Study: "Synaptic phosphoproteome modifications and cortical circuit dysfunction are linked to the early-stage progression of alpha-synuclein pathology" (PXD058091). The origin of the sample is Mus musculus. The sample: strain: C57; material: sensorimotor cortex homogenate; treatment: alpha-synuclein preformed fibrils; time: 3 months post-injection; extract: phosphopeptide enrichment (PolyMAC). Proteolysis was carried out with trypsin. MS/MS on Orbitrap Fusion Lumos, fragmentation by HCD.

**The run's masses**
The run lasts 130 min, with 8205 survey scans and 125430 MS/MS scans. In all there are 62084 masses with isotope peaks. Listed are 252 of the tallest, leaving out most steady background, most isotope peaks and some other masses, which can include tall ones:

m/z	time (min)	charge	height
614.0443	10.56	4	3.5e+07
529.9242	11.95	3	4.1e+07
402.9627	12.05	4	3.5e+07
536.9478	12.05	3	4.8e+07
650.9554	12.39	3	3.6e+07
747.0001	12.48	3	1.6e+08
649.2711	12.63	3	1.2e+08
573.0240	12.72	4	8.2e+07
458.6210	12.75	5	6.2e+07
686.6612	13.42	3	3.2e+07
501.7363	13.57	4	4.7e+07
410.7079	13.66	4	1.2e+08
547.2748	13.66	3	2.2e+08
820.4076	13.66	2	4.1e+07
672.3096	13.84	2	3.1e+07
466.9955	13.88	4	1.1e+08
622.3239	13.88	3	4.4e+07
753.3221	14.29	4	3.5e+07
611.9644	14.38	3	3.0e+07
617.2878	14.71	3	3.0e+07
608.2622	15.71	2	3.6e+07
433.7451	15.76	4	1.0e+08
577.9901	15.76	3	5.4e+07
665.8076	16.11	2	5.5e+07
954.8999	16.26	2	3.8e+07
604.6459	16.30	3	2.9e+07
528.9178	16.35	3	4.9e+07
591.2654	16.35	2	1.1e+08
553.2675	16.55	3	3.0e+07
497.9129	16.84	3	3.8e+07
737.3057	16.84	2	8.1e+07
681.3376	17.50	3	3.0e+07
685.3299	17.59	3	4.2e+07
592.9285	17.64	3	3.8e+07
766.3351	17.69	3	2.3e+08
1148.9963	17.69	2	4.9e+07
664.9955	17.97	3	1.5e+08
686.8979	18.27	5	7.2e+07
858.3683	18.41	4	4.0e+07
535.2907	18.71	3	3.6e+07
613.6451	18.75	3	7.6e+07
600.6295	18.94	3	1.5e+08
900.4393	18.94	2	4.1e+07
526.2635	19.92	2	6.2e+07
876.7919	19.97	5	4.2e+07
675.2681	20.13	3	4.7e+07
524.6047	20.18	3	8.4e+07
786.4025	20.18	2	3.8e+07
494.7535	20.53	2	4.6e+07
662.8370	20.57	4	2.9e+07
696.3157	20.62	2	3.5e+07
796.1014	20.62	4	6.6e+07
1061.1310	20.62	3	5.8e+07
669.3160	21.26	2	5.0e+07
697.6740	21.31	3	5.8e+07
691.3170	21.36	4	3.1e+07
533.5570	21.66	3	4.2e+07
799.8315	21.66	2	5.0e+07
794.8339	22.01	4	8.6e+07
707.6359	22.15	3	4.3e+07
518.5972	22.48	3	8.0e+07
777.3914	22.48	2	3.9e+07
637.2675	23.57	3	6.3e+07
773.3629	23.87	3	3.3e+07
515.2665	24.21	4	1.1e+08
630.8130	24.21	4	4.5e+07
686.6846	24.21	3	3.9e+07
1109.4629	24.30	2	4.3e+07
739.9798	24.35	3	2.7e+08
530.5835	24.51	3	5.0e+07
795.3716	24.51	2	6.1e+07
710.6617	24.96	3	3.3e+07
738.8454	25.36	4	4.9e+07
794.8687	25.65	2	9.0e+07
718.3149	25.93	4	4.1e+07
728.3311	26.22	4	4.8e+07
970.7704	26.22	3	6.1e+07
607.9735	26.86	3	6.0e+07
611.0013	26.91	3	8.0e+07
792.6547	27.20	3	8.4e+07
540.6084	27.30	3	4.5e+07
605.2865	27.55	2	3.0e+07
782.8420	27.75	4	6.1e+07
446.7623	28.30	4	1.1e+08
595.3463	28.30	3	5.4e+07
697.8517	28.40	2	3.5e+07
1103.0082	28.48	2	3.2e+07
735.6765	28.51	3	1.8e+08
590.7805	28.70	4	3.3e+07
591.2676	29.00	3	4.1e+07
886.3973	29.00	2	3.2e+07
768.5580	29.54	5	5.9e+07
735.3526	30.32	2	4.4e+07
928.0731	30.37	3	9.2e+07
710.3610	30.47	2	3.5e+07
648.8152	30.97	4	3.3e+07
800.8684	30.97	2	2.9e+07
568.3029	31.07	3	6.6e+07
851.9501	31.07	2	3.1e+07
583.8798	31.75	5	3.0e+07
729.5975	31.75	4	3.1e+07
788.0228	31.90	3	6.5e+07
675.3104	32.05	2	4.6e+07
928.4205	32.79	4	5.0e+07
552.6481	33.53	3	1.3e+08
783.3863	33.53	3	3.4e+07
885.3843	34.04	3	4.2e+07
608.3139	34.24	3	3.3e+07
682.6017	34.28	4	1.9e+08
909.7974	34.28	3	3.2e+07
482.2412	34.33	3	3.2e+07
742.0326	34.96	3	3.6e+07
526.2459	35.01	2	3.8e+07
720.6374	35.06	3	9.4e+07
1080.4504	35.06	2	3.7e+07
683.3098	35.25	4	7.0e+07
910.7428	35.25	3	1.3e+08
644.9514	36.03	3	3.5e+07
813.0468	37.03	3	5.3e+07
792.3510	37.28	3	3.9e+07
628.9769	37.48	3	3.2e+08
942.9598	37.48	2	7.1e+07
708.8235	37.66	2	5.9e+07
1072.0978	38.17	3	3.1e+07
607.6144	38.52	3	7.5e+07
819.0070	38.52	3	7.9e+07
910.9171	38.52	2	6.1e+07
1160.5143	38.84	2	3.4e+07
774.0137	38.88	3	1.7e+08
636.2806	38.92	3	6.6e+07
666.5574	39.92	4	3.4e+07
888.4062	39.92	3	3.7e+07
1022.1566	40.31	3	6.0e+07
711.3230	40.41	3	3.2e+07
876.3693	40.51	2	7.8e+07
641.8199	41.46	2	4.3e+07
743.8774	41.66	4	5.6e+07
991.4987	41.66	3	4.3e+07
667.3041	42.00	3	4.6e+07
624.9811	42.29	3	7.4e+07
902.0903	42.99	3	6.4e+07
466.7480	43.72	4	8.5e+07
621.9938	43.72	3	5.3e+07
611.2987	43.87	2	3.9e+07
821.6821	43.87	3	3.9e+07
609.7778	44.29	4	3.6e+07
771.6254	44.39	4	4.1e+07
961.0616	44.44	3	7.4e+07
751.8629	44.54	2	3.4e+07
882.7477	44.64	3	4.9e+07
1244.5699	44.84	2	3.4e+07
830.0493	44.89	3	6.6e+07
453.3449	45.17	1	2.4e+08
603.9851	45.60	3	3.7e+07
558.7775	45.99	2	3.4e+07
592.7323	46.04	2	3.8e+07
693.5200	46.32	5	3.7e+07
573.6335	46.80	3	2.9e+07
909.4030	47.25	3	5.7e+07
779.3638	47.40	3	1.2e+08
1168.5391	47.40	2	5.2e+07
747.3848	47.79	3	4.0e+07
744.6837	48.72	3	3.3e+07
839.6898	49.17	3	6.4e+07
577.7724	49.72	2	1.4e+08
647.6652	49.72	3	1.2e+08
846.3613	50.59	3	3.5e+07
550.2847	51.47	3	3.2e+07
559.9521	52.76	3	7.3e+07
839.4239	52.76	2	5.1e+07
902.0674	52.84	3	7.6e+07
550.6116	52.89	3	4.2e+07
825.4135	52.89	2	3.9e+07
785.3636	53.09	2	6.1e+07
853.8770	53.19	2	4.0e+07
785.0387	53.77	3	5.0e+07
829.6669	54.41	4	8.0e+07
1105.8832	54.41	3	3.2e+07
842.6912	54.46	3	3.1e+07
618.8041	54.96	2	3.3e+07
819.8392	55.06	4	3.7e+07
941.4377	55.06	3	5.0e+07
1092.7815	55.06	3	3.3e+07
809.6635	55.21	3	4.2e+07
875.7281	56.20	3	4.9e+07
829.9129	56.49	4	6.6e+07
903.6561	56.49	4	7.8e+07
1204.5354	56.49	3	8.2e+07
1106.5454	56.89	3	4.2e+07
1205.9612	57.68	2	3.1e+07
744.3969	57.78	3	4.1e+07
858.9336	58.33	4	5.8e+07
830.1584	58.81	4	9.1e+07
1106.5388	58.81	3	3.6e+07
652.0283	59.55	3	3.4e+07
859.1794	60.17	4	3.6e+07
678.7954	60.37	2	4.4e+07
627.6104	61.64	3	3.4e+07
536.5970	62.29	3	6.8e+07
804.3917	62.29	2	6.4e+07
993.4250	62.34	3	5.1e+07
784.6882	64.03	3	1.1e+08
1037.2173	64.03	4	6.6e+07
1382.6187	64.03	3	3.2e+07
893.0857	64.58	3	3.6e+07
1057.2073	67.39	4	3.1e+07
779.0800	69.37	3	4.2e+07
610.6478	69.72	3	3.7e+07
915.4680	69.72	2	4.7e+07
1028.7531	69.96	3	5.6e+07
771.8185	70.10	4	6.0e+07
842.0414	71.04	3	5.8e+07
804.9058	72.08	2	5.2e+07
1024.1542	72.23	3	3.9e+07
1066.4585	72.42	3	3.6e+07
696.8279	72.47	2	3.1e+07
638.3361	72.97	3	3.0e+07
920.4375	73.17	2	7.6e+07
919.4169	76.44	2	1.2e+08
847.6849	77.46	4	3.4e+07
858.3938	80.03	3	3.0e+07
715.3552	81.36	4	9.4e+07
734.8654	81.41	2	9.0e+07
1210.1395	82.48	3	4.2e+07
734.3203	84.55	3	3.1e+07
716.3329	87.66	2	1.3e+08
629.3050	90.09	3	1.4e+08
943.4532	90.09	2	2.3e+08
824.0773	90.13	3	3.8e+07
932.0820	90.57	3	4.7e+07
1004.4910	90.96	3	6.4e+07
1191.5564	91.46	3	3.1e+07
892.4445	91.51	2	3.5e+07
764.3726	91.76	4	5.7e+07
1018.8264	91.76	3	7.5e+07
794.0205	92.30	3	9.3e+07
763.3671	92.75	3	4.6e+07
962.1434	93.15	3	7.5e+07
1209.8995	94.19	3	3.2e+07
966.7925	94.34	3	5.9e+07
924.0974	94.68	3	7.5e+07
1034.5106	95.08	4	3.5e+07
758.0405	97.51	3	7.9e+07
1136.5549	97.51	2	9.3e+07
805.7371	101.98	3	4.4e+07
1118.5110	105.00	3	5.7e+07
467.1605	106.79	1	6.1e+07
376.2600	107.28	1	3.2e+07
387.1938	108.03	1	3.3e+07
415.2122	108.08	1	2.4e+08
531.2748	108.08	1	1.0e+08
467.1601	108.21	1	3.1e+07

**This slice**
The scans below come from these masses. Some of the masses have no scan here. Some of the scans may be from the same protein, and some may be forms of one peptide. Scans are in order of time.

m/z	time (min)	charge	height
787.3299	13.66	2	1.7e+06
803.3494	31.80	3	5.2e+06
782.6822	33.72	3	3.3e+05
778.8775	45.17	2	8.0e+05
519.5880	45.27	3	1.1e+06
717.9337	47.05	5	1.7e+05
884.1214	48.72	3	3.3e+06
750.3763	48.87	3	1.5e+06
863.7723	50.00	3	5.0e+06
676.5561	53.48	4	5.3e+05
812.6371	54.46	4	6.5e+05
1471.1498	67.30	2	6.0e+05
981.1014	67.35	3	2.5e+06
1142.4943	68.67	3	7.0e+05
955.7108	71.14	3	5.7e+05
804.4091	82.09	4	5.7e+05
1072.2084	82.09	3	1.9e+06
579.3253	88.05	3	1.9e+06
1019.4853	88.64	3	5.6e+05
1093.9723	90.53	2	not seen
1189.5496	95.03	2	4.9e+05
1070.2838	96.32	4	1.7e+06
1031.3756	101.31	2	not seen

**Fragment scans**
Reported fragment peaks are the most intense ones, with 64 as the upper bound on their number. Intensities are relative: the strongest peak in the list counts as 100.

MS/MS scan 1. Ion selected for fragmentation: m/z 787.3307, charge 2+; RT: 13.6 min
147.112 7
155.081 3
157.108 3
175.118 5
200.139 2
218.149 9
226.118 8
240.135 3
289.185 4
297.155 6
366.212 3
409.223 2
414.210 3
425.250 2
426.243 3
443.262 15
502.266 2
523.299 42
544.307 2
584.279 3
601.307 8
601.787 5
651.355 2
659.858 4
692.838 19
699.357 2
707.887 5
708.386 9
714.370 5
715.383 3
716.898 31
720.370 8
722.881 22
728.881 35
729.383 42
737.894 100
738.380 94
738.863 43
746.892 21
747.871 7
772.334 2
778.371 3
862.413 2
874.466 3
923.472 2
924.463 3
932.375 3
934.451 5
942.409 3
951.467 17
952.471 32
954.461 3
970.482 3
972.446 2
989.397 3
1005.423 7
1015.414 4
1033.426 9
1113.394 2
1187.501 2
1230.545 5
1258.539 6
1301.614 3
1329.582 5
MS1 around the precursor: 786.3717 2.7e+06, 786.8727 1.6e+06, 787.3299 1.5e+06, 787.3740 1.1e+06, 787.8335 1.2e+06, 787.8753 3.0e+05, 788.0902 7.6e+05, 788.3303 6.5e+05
Identified fragments: y1 (147.112), y2 (218.149), y3 (289.185), y5 (443.262), y6 (544.307), y9 (862.413), y2-18 (200.139), b7-98 (772.334), b8-98 (932.375)
Leading candidate: LC[+57.0215]S[+79.9663]RDSAC[+57.0215]TPGAAK (65%) / LC[+57.0215]SRDS[+79.9663]AC[+57.0215]TPGAAK (20%)
Same sequence; the site is what is uncertain.
Protein: Potassium/sodium hyperpolarization-activated cyclic nucleotide-gated channel 2 (Hcn2, O88703)

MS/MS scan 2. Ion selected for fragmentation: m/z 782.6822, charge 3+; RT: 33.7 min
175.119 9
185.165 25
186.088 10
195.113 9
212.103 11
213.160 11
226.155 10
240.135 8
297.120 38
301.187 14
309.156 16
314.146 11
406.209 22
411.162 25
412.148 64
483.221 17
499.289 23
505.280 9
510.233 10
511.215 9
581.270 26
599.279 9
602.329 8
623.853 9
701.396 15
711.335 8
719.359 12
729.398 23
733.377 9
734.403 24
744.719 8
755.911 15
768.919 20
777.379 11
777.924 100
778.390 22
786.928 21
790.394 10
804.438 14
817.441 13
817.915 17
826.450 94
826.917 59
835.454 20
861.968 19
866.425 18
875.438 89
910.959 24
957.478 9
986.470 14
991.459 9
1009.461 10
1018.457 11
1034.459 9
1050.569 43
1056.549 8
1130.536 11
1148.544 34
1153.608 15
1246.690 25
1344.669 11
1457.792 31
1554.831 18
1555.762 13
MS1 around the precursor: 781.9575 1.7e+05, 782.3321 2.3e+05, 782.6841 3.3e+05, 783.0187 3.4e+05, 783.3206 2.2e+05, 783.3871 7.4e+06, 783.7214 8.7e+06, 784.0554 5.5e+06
Identified fragments: y6 (719.359), y7 (790.394), y9 (1034.459), b2 (213.160), y19-98^2+ (1018.457), b9-98 (957.478), b10-98 (1056.549), a2 (185.165)
Leading candidate: VITS[+79.9663]DRSSEVGTDEALDDTQK (30%) / VITSDRSS[+79.9663]EVGTDEALDDTQK (20%) / VIT[+79.9663]SDRSSEVGTDEALDDTQK (20%) / VITSDRS[+79.9663]SEVGTDEALDDTQK (15%)
Same sequence; the site is what is uncertain.
Protein: STE20-like serine/threonine-protein kinase (Slk, O54988)

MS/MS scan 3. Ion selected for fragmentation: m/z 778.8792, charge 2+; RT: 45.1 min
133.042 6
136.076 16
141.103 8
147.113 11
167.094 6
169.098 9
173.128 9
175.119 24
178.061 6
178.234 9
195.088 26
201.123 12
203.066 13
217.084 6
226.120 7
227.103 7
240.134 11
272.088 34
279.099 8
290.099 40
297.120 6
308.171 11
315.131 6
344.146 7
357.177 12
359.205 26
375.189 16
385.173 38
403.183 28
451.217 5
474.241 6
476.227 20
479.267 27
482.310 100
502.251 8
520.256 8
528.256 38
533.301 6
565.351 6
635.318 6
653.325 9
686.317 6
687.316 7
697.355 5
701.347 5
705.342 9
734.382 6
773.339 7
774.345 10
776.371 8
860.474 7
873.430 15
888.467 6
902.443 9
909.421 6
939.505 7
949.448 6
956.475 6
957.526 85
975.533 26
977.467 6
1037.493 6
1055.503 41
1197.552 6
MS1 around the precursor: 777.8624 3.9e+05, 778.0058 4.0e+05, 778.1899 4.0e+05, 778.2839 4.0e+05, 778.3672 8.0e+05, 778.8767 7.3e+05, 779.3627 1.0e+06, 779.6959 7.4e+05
Identified fragments: y1 (175.119), y4 (482.310), y7^2+ (451.217), y9 (1055.503), y9^2+ (528.256), b2 (203.066), b3 (290.099), b4 (403.183), b5 (502.251), y5-98 (565.351), y8-98 (860.474), y9-98 (957.526), y9-18 (1037.493), y9-98^2+ (479.267), b3-18 (272.088), b4-18 (385.173), b10-98 (977.467), a4 (375.189), int(SL-28) (173.128), int(SL) (201.123)
Leading candidate: SDSLVPGTHT[+79.9663]PPIR (85%) / SDSLVPGT[+79.9663]HTPPIR (15%)
Same sequence; the site is what is uncertain.
Protein: Phosphatase and actin regulator 1 (Phactr1, Q2M3X8)

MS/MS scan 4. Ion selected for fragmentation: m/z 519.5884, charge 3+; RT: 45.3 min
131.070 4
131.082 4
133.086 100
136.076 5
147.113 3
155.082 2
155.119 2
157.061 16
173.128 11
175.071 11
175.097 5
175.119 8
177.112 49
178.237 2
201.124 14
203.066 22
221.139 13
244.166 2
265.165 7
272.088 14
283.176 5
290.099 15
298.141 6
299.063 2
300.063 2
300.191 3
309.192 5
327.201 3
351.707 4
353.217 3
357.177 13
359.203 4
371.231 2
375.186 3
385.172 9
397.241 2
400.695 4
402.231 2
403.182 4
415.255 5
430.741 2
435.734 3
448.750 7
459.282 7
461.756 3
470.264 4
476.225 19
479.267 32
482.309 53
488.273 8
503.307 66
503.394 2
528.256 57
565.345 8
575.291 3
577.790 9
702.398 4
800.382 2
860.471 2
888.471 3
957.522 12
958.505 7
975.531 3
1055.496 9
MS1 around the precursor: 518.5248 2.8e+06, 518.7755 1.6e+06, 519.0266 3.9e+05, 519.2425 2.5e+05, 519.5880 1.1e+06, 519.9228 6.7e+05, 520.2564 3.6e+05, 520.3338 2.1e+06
The same neutral mass as scan 3, in a different charge state and at about the same time. The peaks in common include that scan's b2, b3, b4, y1, y4, y9 and y9^2+.
Identified fragments: y1 (175.119), y4 (482.309), y6 (800.382), y6^2+ (400.695), y9 (1055.496), y9^2+ (528.256), y10^2+ (577.790), b2 (203.066), b3 (290.099), b4 (403.182), y5-98 (565.345), y5-98^2+ (283.176), y6-98 (702.398), y6-98^2+ (351.707), y7-98^2+ (402.231), y8-98 (860.471), y8-98^2+ (430.741), y9-98 (957.522), y9-98^2+ (479.267), b3-18 (272.088), b4-18 (385.172), a2 (175.071), a4 (375.186), int(PG) (155.082), int(SL-28) (173.128), int(SL) (201.124), int(SLV) (300.191)
Leading candidate: SDSLVPGTHT[+79.9663]PPIR (99%)
Protein: Phosphatase and actin regulator 1 (Phactr1, Q2M3X8)

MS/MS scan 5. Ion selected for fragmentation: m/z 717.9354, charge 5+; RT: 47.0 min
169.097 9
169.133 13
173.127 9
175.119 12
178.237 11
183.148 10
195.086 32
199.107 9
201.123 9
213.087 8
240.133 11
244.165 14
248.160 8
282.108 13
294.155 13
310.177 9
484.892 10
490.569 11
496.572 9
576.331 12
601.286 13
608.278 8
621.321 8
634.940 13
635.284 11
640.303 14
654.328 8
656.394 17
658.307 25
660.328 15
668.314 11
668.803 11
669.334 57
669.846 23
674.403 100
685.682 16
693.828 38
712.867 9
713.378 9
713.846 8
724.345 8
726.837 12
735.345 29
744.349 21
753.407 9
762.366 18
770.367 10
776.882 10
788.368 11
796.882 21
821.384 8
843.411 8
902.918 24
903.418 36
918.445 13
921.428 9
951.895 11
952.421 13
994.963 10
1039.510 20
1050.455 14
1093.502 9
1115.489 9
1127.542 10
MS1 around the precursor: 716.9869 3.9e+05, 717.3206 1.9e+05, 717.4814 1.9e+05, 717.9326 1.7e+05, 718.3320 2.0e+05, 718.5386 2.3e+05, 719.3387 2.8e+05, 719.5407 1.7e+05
Identified fragments: y5 (576.331), y6 (713.378), y9 (1039.510), y13^2+ (713.846), y14^2+ (762.366), y17^2+ (951.895), y17^3+ (634.940), b2 (195.086), b3 (294.155), b6 (668.314), b8 (918.445), b11^2+ (601.286), b12^2+ (658.307), b13^2+ (693.828), b14^2+ (744.349), b14^3+ (496.572), y15-98^2+ (796.882), y17-98^2+ (902.918), b14-18^2+ (735.345), y17-98^2+ isotope (903.418)
Leading candidate: GHVTWSLHGPENATPVPDS[+79.9663]PDGKSPDNHSQTLK (85%)
Protein: Tyrosine-protein phosphatase non-receptor type 12 (Ptpn12, P35831)

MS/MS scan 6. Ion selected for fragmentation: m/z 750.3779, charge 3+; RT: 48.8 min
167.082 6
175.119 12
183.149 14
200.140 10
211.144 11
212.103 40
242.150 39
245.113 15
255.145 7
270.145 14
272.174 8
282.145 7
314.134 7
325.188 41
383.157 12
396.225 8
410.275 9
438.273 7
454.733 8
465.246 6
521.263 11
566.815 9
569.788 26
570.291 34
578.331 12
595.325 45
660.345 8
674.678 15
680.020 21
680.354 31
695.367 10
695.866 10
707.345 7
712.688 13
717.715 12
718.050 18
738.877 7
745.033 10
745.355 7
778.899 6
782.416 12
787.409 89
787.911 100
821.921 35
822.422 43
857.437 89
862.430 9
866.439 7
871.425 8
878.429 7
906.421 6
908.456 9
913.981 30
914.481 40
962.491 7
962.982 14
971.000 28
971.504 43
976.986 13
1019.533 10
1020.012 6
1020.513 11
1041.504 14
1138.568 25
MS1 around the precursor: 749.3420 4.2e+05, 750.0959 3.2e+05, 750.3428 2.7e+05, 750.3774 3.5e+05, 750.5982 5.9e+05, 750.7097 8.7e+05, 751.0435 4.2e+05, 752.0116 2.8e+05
Identified fragments: y1 (175.119), y2 (272.174), y8 (782.416), y11^2+ (566.815), y12^2+ (595.325), y14^2+ (695.367), y15^2+ (738.877), y16^2+ (787.409), y18^2+ (906.421), b2 (211.144), b3 (325.188), b4 (438.273), y2-17 (255.145), y16-17^2+ (778.899), y17-98^2+ (821.921), y18-98^2+ (857.437), y19-98^2+ (913.981), y20-98^2+ (971.000), b6-98 (578.331), b10-98 (962.491), a2 (183.149), a4 (410.275), prec-98^3+ (717.715), int(PN) (212.103), int(TAP) (270.145), int(PSP) (282.145), int(PNLA) (396.225), y14^2+ isotope (695.866), prec-98^3+ isotope (718.050), y16^2+ isotope (787.911), y17-98^2+ isotope (822.422), y19-98^2+ isotope (914.481), y20-98^2+ isotope (971.504)
Leading candidate: LPNLAS[+79.9663]PSAEGPPRPSPGTAPR (99%)
Protein: Target of Myb1 membrane trafficking protein (Tom1, O88746)

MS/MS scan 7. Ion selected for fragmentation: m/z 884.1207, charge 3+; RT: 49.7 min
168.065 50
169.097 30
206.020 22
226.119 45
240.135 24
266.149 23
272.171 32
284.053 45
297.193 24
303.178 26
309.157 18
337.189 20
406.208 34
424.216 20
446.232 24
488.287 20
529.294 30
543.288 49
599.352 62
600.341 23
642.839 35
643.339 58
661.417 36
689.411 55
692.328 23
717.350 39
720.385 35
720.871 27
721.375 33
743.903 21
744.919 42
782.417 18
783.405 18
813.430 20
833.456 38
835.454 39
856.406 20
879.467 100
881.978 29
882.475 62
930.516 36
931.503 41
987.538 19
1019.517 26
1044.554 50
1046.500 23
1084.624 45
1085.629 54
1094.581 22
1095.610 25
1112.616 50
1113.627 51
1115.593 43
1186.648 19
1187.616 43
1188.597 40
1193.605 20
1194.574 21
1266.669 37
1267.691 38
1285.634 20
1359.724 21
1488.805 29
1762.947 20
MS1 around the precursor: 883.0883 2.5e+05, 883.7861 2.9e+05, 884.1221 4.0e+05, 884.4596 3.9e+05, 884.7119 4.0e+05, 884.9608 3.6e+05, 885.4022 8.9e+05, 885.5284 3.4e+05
Identified fragments: y2 (272.171), y4 (446.232), y5 (543.288), y8 (782.417), y9 (879.467), b7 (689.411), b12 (1112.616), y11-98 (1019.517), y13-98 (1187.616), y14-98^2+ (642.839), b12-17 (1095.610), a7 (661.417), a12 (1084.624), int(PAA) (240.135), int(APP) (266.149), int(PPAA) (337.189), int(PPAAS) (424.216), y14-98^2+ isotope (643.339), a12 isotope (1085.629), b12 isotope (1113.627)
Leading candidate: RAPPGPLPPAASPGPPAAS[+79.9663]PPAAPSSPR as its M+2 isotope (90%)
Protein: Potassium/sodium hyperpolarization-activated cyclic nucleotide-gated channel 2 (Hcn2, O88703)

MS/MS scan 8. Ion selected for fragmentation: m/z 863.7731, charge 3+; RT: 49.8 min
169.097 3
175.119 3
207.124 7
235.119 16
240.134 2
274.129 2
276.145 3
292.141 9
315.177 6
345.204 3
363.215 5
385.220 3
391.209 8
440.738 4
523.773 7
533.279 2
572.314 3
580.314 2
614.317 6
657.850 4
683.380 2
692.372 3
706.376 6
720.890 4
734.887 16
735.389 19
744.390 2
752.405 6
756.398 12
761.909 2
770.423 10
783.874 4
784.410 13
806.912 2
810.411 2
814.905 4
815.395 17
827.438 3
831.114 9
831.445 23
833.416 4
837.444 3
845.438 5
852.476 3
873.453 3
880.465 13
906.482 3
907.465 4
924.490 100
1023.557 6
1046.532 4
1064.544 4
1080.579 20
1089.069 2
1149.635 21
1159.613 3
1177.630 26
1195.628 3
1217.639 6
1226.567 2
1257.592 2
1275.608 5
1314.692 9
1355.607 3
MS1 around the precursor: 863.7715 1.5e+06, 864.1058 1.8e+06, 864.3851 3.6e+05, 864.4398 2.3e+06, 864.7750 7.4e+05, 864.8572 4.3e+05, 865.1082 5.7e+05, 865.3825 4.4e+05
Identified fragments: y1 (175.119), y6 (572.314), y8 (756.398), y9 (827.438), y10 (924.490), y11 (1023.557), y12 (1080.579), y13 (1217.639), y14 (1314.692), y14^2+ (657.850), b3 (315.177), b7 (683.380), b12 (1275.608), b15^2+ (783.874), b16^2+ (833.416), y9-17 (810.411), y10-18 (906.482), y10-17 (907.465), y23-98^2+ (1089.069), b8-98 (752.405), b9-98 (880.465), b9-98^2+ (440.738), b11-98 (1064.544), b12-98 (1177.630), b12-18 (1257.592), b14-98^2+ (706.376), b15-98^2+ (734.887), prec-98^3+ (831.114), int(PA) (169.097), int(PH-28) (207.124), int(PH) (235.119), int(PAA) (240.134), int(PHG) (292.141), int(PHGV) (391.209), b15-98^2+ isotope (735.389), prec-98^3+ isotope (831.445)
Leading candidate: ASRPLSAS[+79.9663]QPSLPHGVPAPSPAASAR (90%) / ASRPLSASQPS[+79.9663]LPHGVPAPSPAASAR (5%)
Same sequence; the site is what is uncertain.
Protein: Potassium/sodium hyperpolarization-activated cyclic nucleotide-gated channel 2 (Hcn2, O88703)

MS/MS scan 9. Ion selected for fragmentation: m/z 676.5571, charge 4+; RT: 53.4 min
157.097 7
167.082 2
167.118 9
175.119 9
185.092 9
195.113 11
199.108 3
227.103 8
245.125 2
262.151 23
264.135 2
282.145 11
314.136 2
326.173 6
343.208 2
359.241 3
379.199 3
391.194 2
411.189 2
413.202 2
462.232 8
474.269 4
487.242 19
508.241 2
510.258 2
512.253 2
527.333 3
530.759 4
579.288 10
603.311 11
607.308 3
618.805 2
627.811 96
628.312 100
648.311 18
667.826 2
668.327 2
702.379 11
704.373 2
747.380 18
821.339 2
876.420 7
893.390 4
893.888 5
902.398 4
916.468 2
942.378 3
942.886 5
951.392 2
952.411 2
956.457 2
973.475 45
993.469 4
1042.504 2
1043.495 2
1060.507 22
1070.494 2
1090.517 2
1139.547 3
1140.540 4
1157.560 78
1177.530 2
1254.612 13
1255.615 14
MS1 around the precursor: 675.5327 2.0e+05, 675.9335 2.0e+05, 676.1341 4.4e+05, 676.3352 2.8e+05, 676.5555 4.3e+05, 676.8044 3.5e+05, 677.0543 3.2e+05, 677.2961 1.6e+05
Identified fragments: y1 (175.119), y3 (359.241), y4 (474.269), y5 (603.311), y6 (702.379), y8 (916.468), b18^2+ (951.392), b18-98^2+ (902.398), b18-18^2+ (942.378), b18-18^2+ isotope (942.886)
Leading candidate: EGSVS[+79.9663]PKEDGAHPADTQDVVEDALR as its M+1 isotope (60%) / EGS[+79.9663]VSPKEDGAHPADTQDVVEDALR as its M+1 isotope (20%) / EGSVSPKEDGAHPADT[+79.9663]QDVVEDALR as its M+1 isotope (10%)
Same sequence; the site is what is uncertain.
Protein: Thioredoxin-related transmembrane protein 4 (Tmx4, Q8C0L0)

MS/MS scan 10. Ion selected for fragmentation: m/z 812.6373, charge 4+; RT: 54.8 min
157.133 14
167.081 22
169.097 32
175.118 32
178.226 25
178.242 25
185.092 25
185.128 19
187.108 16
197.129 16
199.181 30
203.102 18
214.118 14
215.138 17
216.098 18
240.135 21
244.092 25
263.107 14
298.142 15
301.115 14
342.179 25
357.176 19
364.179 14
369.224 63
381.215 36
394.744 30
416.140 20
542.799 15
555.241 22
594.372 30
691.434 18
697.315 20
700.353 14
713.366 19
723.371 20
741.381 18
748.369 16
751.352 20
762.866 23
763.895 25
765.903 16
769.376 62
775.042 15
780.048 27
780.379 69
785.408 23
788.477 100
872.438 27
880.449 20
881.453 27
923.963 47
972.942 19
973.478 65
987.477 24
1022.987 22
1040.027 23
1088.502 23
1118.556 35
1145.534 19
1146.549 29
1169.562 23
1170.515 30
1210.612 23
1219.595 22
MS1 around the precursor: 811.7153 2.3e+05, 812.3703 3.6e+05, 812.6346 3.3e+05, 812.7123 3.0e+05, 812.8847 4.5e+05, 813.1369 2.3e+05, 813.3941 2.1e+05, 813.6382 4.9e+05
Identified fragments: y1 (175.118), y3 (369.224), y5 (594.372), y7 (788.477), y7^2+ (394.744), b2 (185.128), b4 (357.176), y13-18^2+ (762.866), y16-98^2+ (880.449), y17-98^2+ (923.963), a2 (157.133), int(ADG) (244.092), int(GNE) (301.115), int(DGNE) (416.140)
Leading candidate: IADGNEITTGTMVSSIDSEKQDS[+79.9663]PPPKPPR (35%) / IADGNEITTGTMVSSIDS[+79.9663]EKQDSPPPKPPR (25%) / IADGNEITTGTMVSS[+79.9663]IDSEKQDSPPPKPPR (25%)
Same sequence; the site is what is uncertain.
Protein: Tyrosine-protein phosphatase non-receptor type 12 (Ptpn12, P35831)

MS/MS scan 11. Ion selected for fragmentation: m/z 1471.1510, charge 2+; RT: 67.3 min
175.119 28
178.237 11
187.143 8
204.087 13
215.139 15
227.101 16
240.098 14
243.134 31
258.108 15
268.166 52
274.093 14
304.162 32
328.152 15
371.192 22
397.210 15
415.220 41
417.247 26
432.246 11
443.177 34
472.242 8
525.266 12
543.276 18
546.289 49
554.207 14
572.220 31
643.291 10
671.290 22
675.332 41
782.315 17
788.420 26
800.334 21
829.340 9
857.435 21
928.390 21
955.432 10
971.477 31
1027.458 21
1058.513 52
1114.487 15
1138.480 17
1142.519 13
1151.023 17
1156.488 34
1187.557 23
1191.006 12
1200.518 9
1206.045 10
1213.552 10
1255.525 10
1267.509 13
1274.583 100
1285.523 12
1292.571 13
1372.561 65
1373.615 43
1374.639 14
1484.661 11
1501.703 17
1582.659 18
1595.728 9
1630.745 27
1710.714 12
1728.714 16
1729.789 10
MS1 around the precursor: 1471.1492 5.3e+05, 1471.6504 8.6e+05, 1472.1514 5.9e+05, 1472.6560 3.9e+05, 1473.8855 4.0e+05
Identified fragments: y1 (175.119), y2 (304.162), y3 (417.247), y4 (546.289), y5 (675.332), y6 (788.420), y9 (1156.488), y10 (1285.523), y11 (1372.561), y13^2+ (800.334), y14 (1728.714), b4 (415.220), b5 (543.276), b10 (1114.487), b11 (1213.552), y7-98 (857.435), y8-98 (971.477), y9-98 (1058.513), y9-18 (1138.480), y10-98 (1187.557), y10-18 (1267.509), y11-98 (1274.583), y13-98 (1501.703), y13-17 (1582.659), y14-98 (1630.745), y14-18 (1710.714), y20-98^2+ (1151.023), y20-18^2+ (1191.006), y21-17^2+ (1255.525), b3-18 (268.166), b4-18 (397.210), b5-18 (525.266), int(TL-28) (187.143), int(TL) (215.139), int(PE) (227.101), int(EQ-18) (240.098), int(LE) (243.134), int(EQ) (258.108), int(PET) (328.152), int(LEQ) (371.192), int(PETD) (443.177), int(TLEQ) (472.242), int(PETDE) (572.220), int(PETDEV) (671.290)
Leading candidate: ATLEQPETDEVEQVSESNS[+79.9663]IEELER (99%)
Protein: STE20-like serine/threonine-protein kinase (Slk, O54988)

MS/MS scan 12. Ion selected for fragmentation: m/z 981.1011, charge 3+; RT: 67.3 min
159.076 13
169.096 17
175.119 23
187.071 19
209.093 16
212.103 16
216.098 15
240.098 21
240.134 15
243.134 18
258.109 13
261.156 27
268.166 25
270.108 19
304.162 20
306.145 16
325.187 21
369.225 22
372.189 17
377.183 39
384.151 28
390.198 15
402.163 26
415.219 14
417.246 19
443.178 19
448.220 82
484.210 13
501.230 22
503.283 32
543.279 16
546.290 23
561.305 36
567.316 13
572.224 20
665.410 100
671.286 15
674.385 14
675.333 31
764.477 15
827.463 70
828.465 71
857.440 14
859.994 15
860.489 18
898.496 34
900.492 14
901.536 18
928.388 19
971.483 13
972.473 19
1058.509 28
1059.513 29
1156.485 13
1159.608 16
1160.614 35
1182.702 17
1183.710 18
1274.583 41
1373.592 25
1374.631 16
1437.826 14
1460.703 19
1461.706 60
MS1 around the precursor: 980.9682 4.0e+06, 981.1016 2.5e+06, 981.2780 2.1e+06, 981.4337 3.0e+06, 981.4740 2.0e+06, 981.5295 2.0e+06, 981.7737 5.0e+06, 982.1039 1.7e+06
Same neutral mass as scan 11, at another charge and at about the same time. Shared peaks include that scan's b4, b5, y1, y2, y3, y4, y5 and y9.
Identified fragments: y1 (175.119), y2 (304.162), y3 (417.246), y4 (546.290), y5 (675.333), y9 (1156.485), b4 (415.219), b5 (543.279), y7-98 (857.440), y8-98 (971.483), y9-98 (1058.509), y11-98 (1274.583), b3-18 (268.166), y9-98 isotope (1059.513)
Leading candidate: ATLEQPETDEVEQVSESNS[+79.9663]IEELER (90%)
Protein: STE20-like serine/threonine-protein kinase (Slk, O54988)
Probable second peptide in the scan: DATNVGDEGGFAPNILENK (2+, m/z 980.97): b2 (187.071), y2 (261.156), y3 (390.198), b4 (402.163), b5 (501.230), y4 (503.283), y7 (827.463), y8 (898.496), y11 (1159.608), y14 (1460.703)

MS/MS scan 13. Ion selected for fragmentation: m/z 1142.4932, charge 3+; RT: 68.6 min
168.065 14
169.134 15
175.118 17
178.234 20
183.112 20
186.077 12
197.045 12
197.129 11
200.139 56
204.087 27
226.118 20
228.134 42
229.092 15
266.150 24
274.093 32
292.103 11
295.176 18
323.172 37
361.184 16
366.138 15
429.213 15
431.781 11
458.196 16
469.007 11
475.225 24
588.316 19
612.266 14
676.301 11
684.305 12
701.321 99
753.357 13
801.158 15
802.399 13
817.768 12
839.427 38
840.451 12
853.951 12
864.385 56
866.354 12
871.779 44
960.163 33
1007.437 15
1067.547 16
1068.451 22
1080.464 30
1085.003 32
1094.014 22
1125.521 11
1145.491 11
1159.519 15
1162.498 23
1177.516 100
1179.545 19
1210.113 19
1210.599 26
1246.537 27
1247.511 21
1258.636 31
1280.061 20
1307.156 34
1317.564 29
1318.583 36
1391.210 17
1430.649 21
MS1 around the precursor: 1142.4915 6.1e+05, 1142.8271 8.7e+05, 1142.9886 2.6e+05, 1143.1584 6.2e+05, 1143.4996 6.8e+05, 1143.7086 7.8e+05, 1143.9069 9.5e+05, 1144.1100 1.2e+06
Identified fragments: y1 (175.118), y3 (361.184), y4 (475.225), y6 (701.321), y7 (864.385), y9 (1080.464), y10 (1177.516), b2 (228.134), y4-17 (458.196), y6-17 (684.305), y11-98 (1246.537), y12-98 (1317.564), y13-98 (1430.649), y18-98^2+ (1007.437), y21-98^2+ (1162.498), b7-17 (753.357), a2 (200.139), int(PV-28) (169.134), int(PV) (197.129), int(NN) (229.092), int(LNNS) (429.213)
Leading candidate: NLNNSNLFSPVNHDSEDLAS[+79.9663]PSEYPENGER (90%)
Protein: Nuclear pore complex protein Nup98-Nup96 (Nup98, Q6PFD9)

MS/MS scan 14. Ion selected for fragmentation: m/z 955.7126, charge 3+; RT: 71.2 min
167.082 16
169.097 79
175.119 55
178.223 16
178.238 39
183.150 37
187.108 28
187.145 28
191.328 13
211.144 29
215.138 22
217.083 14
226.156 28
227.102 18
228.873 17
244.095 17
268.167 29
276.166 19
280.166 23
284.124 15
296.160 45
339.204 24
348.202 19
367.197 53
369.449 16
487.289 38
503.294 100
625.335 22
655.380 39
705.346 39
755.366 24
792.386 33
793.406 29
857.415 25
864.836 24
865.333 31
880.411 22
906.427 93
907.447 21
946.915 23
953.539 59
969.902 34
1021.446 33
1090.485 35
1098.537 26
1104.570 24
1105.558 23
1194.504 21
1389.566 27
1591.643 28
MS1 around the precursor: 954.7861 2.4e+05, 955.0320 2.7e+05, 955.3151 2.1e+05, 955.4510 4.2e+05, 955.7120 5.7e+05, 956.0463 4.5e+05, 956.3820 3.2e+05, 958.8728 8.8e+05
Identified fragments: y1 (175.119), y2 (276.166), y5 (503.294), y7 (705.346), y8 (792.386), y10 (906.427), y11 (1021.446), b2 (169.097), y12-98 (1090.485), int(PLH) (348.202)
Leading candidate: APLS[+79.9663]FTNPLHSDDSDS[+79.9663]DGGSSDGAVTR (25%) / APLSFT[+79.9663]NPLHSDDSDS[+79.9663]DGGSSDGAVTR (15%) / APLSFTNPLHS[+79.9663]DDSDS[+79.9663]DGGSSDGAVTR (10%) / APLSFTNPLHSDDS[+79.9663]DS[+79.9663]DGGSSDGAVTR (10%)
Same sequence; the site is what is uncertain.
Protein: Tyrosine-protein phosphatase non-receptor type 12 (Ptpn12, P35831), if the peptide is right

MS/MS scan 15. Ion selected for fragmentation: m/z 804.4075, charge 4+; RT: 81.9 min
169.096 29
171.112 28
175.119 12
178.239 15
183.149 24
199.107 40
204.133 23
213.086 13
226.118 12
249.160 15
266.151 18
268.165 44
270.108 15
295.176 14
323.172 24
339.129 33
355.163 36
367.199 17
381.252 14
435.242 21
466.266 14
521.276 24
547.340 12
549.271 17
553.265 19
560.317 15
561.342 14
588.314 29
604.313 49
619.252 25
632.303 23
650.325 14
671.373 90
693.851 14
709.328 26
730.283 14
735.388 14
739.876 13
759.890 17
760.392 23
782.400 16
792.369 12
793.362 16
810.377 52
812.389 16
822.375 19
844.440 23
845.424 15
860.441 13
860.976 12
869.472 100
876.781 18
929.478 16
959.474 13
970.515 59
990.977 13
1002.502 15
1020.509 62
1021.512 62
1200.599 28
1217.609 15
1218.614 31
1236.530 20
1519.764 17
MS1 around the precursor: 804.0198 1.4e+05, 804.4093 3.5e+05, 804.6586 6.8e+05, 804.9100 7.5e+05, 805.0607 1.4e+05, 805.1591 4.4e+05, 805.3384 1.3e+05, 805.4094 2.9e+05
Identified fragments: y2 (204.133), y6 (671.373), y8 (869.472), y8^2+ (435.242), y9 (970.515), b7 (709.328), b7^2+ (355.163), b8 (810.377), b10 (1020.509), b12 (1218.614), b14^2+ (693.851), y15-98^2+ (759.890), b8-18 (792.369), b8-17 (793.362), b10-18 (1002.502), b12-18 (1200.599), int(PAV) (268.165), int(PGD) (270.108), int(PTPA) (367.199), int(PAVL) (381.252), int(PTPAV) (466.266), int(PTPEQ) (553.265), y15-98^2+ isotope (760.392), b10 isotope (1021.512)
Leading candidate: GDLSQHATPLPTPAVLPGDS[+79.9663]PITPTPEQIGK (90%)
Protein: Target of Myb1 membrane trafficking protein (Tom1, O88746)

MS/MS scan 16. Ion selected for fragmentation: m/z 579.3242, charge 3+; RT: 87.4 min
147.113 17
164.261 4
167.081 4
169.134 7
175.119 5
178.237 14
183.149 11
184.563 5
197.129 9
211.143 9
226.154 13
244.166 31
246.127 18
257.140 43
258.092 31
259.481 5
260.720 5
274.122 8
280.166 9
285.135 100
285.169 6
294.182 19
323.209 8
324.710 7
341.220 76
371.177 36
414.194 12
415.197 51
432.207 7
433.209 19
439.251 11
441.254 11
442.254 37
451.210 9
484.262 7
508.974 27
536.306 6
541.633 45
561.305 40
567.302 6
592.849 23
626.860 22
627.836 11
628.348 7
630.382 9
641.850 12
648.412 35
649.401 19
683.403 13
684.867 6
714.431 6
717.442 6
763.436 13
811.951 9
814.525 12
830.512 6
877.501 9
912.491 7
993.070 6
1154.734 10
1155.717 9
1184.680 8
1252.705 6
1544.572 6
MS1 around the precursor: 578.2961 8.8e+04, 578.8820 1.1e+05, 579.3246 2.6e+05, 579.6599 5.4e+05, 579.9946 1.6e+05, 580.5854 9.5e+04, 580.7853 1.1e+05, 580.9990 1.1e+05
Identified fragments: y1 (147.113), y2 (244.166), y3 (341.220), y6 (648.412), y6^2+ (324.710), y11 (1252.705), y11^2+ (626.860), y12^2+ (683.403), y14^2+ (811.951), y14^3+ (541.633), b2 (211.143), b3 (371.177), b4 (484.262), y2-18 (226.154), y3-18 (323.209), y7-98 (717.442), y8-98 (830.512), y11-98 (1154.734), y13-98^2+ (714.431), b11-98 (1184.680), b11-98^2+ (592.849), a2 (183.149), int(PC[+57.0215]LPV) (567.302)
Leading candidate: LPC[+57.0215]LPVKLS[+79.9663]PPLPPK (99%)
Protein: Phosphatase and actin regulator 1 (Phactr1, Q2M3X8)

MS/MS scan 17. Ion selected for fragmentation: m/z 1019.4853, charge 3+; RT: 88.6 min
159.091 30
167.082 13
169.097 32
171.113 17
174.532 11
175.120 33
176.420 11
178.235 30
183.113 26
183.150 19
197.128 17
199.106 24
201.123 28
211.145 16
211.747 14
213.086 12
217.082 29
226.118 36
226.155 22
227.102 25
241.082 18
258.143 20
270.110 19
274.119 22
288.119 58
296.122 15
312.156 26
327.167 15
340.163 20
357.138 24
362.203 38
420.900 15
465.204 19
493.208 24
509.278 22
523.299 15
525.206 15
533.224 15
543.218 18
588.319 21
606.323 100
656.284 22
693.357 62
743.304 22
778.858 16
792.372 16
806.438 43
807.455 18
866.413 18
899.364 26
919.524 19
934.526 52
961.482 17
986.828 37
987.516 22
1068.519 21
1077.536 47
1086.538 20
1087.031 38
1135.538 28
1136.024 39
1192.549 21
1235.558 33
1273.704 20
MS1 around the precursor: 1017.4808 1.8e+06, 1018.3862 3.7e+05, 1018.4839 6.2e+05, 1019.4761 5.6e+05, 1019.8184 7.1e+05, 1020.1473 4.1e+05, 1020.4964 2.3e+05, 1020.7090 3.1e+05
Identified fragments: y3 (362.203), y5 (606.323), y6 (693.357), y7 (806.438), y8 (919.524), y11 (1273.704), b2 (201.123), y2-17 (258.143), y5-18 (588.319), y19-98^2+ (1086.538), b2-18 (183.113), b3-18 (312.156), prec-98^3+ (986.828), int(SEA-18) (270.110), int(SEA) (288.119), int(PEEHYS) (743.304), imm W (159.091), y19-98^2+ isotope (1087.031)
Leading candidate: ISEASWLPEEHYSSS[+79.9663]PEKILSPFSQK (50%) / ISEASWLPEEHYS[+79.9663]SSPEKILSPFSQK (20%) / ISEASWLPEEHYSS[+79.9663]SPEKILSPFSQK (20%)
Same sequence; the site is what is uncertain.
Protein: DmX-like protein 1 (Dmxl1, Q6PNC0)

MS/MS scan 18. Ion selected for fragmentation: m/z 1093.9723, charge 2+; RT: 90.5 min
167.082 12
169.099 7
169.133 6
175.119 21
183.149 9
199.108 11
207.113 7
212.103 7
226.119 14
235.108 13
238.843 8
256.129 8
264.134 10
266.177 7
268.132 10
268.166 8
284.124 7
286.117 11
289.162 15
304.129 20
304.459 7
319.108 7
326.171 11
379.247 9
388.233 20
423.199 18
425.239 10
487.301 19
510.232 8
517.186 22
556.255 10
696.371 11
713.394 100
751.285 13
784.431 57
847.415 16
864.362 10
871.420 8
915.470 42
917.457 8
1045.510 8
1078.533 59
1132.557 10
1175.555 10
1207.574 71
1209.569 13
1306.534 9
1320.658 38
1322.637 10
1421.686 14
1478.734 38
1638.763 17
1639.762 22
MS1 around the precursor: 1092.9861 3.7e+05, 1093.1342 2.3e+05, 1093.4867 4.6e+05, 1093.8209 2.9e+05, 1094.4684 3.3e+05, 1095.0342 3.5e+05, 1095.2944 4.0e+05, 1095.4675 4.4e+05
Identified fragments: y1 (175.119), y2 (289.162), y3 (388.233), y4 (487.301), y6 (713.394), y7 (784.431), y8 (915.470), y9 (1078.533), y10 (1207.574), y11 (1320.658), y13 (1478.734), y14 (1638.763), b2 (235.108), y6-17 (696.371), b3-98 (304.129), a2 (207.113), int(AP) (169.099), int(C[+57.0215]GT) (319.108), int(PEV) (326.171), int(PEVV) (425.239), y14 isotope (1639.762)
Leading candidate: AYS[+79.9663]FC[+57.0215]GTIEYMAPEVVNR (99%)
Protein: Ribosomal protein S6 kinase alpha-2 (Rps6ka2, Q9WUT3)

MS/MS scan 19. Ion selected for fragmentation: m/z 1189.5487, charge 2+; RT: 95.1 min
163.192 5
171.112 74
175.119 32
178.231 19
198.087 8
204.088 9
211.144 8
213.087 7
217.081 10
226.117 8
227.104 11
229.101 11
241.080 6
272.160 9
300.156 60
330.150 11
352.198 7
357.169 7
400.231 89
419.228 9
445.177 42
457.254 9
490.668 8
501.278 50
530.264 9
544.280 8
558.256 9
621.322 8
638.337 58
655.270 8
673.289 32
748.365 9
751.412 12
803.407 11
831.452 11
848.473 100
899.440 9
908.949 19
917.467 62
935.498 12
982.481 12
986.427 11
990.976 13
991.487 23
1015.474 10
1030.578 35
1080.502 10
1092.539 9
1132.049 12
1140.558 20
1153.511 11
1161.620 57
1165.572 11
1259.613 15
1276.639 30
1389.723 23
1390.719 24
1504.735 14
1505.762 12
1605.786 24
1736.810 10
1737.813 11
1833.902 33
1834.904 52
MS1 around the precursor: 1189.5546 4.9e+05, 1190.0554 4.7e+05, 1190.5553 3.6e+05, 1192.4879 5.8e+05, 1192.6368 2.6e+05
Identified fragments: y1 (175.119), y3 (400.231), y4 (501.278), y5 (638.337), y7 (848.473), y8 (1015.474), b2 (171.112), b3 (300.156), b5 (544.280), y7-17 (831.452), y9-98 (1030.578), y10-98 (1161.620), y11-98 (1276.639), y12-98 (1389.723), y14-98^2+ (803.407), y16-98 (1833.902), a3 (272.160), prec-98^2+ (1140.558), int(PI) (211.144), int(TD) (217.081), int(PQ) (226.117), int(PM) (229.101), int(PMT) (330.150), int(IHT) (352.198), int(PMTD) (445.177), int(PMTDL) (558.256), int(PMTDLD) (673.289), y12-98 isotope (1390.719), y16-98 isotope (1834.904)
Leading candidate: GLEFPMTDLDMLS[+79.9663]PIHTPQR (99%)
Protein: Target of Myb1 membrane trafficking protein (Tom1, O88746)

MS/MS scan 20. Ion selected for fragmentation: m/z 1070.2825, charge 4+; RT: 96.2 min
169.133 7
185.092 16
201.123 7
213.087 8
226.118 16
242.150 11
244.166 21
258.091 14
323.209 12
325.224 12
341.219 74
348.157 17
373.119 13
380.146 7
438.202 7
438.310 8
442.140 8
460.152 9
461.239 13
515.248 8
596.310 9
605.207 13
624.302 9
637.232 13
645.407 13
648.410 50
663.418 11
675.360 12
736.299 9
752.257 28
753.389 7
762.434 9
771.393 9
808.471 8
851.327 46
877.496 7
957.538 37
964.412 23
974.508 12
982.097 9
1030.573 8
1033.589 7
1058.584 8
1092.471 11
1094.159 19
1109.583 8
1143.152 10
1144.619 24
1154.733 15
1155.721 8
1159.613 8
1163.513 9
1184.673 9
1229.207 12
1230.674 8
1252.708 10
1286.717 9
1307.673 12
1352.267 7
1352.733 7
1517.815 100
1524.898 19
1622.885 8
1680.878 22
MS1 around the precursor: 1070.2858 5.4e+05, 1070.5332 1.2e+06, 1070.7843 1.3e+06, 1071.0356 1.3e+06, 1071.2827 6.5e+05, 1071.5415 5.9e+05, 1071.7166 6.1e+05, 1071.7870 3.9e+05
Against scan 16, this peptide measures about 2542.15 Da heavier. Recurring here: that scan's y2, y3, y6 and y11.
Identified fragments: y2 (244.166), y3 (341.219), y6 (648.410), y11 (1252.708), y14 (1622.885), y21^2+ (1143.152), y21^3+ (762.434), b2 (213.087), b3 (373.119), b4 (460.152), b6 (752.257), b7 (851.327), b8 (964.412), b9 (1092.471), b10 (1163.513), y3-18 (323.209), y11-98 (1154.733), y14-98 (1524.898), y21-98^2+ (1094.159), b4-18 (442.140), b5-18 (605.207), a2 (185.092), int(PGA) (226.118), int(LQ) (242.150), int(PC[+57.0215]) (258.091), int(PVK) (325.224), int(SYE) (380.146), int(PDPGA) (438.202), int(PVKL) (438.310), int(PC[+57.0215]SYE) (637.232), int(PC[+57.0215]SYEV) (736.299)
Leading candidate: DPC[+57.0215]SYEVLQASDIMDGPDPGAPVKLPC[+57.0215]LPVKLS[+79.9663]PPLPPK (90%)
Protein: Phosphatase and actin regulator 1 (Phactr1, Q2M3X8)

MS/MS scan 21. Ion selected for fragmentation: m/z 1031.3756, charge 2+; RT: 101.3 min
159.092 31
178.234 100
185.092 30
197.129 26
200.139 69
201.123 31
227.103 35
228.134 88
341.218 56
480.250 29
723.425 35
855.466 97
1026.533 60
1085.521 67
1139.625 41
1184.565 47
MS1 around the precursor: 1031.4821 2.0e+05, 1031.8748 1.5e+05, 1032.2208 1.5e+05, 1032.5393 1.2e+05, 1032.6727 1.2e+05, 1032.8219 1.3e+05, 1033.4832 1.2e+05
Identified fragments: y3 (341.218)
Leading candidate: Y[+79.9663]GLQDS[+79.9663]DEEEEEHPPK (60%)
Protein: Nuclear pore complex protein Nup98-Nup96 (Nup98, Q6PFD9), if the peptide is right

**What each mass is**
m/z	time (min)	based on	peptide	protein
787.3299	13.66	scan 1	LC[+57.0215]S[+79.9663]RDSAC[+57.0215]TPGAAK (site uncertain)	Hcn2
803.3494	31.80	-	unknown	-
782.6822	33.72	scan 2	VITS[+79.9663]DRSSEVGTDEALDDTQK (site uncertain)	Slk
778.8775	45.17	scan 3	SDSLVPGTHT[+79.9663]PPIR (site uncertain)	Phactr1
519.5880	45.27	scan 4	SDSLVPGTHT[+79.9663]PPIR	Phactr1
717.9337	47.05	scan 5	GHVTWSLHGPENATPVPDS[+79.9663]PDGKSPDNHSQTLK	Ptpn12
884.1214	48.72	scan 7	RAPPGPLPPAASPGPPAAS[+79.9663]PPAAPSSPR as its M+2 isotope	Hcn2
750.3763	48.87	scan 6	LPNLAS[+79.9663]PSAEGPPRPSPGTAPR	Tom1
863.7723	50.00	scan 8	ASRPLSAS[+79.9663]QPSLPHGVPAPSPAASAR (site uncertain)	Hcn2
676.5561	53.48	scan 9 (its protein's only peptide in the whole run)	EGSVS[+79.9663]PKEDGAHPADTQDVVEDALR as its M+1 isotope (site uncertain)	Tmx4 (rests on one peptide)
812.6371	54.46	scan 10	IADGNEITTGTMVSSIDSEKQDS[+79.9663]PPPKPPR (site uncertain)	Ptpn12
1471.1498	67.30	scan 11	ATLEQPETDEVEQVSESNS[+79.9663]IEELER	Slk
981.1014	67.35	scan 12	ATLEQPETDEVEQVSESNS[+79.9663]IEELER	Slk
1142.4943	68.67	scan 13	NLNNSNLFSPVNHDSEDLAS[+79.9663]PSEYPENGER	Nup98
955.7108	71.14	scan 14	APLS[+79.9663]FTNPLHSDDSDS[+79.9663]DGGSSDGAVTR (only a guess)	Ptpn12, if the peptide is right
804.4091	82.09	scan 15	GDLSQHATPLPTPAVLPGDS[+79.9663]PITPTPEQIGK	Tom1
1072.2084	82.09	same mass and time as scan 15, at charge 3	GDLSQHATPLPTPAVLPGDS[+79.9663]PITPTPEQIGK	Tom1
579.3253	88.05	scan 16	LPC[+57.0215]LPVKLS[+79.9663]PPLPPK	Phactr1
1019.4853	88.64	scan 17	ISEASWLPEEHYSSS[+79.9663]PEKILSPFSQK (site uncertain)	Dmxl1
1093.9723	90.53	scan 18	AYS[+79.9663]FC[+57.0215]GTIEYMAPEVVNR	Rps6ka2
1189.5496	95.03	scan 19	GLEFPMTDLDMLS[+79.9663]PIHTPQR	Tom1
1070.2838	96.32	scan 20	DPC[+57.0215]SYEVLQASDIMDGPDPGAPVKLPC[+57.0215]LPVKLS[+79.9663]PPLPPK	Phactr1
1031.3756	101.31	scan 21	Y[+79.9663]GLQDS[+79.9663]DEEEEEHPPK (uncertain)	Nup98, if the peptide is right

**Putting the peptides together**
- Scans 1, 7 and 8: 3 peptides of Potassium/sodium hyperpolarization-activated cyclic nucleotide-gated channel 2 (Hcn2, O88703). These scans cover residues 62-75, 732-759 and 788-813 of its 863 residues.
- Scans 2, 11 and 12: 2 peptides of STE20-like serine/threonine-protein kinase (Slk, O54988). These scans cover residues 536-556 and 629-653 of its 1233 residues.
- Scans 3, 4, 16 and 20: 3 peptides of Phosphatase and actin regulator 1 (Phactr1, Q2M3X8). These scans cover residues 95-108 and 205-243 of its 580 residues.
- Scans 5 and 10: 2 peptides of Tyrosine-protein phosphatase non-receptor type 12 (Ptpn12, P35831). These scans cover residues 309-338 and 532-564 of its 775 residues. Scan 14 may belong here too.
- Scans 6, 15 and 19: 3 peptides of Target of Myb1 membrane trafficking protein (Tom1, O88746). These scans cover residues 148-167, 189-219 and 457-478 of its 492 residues.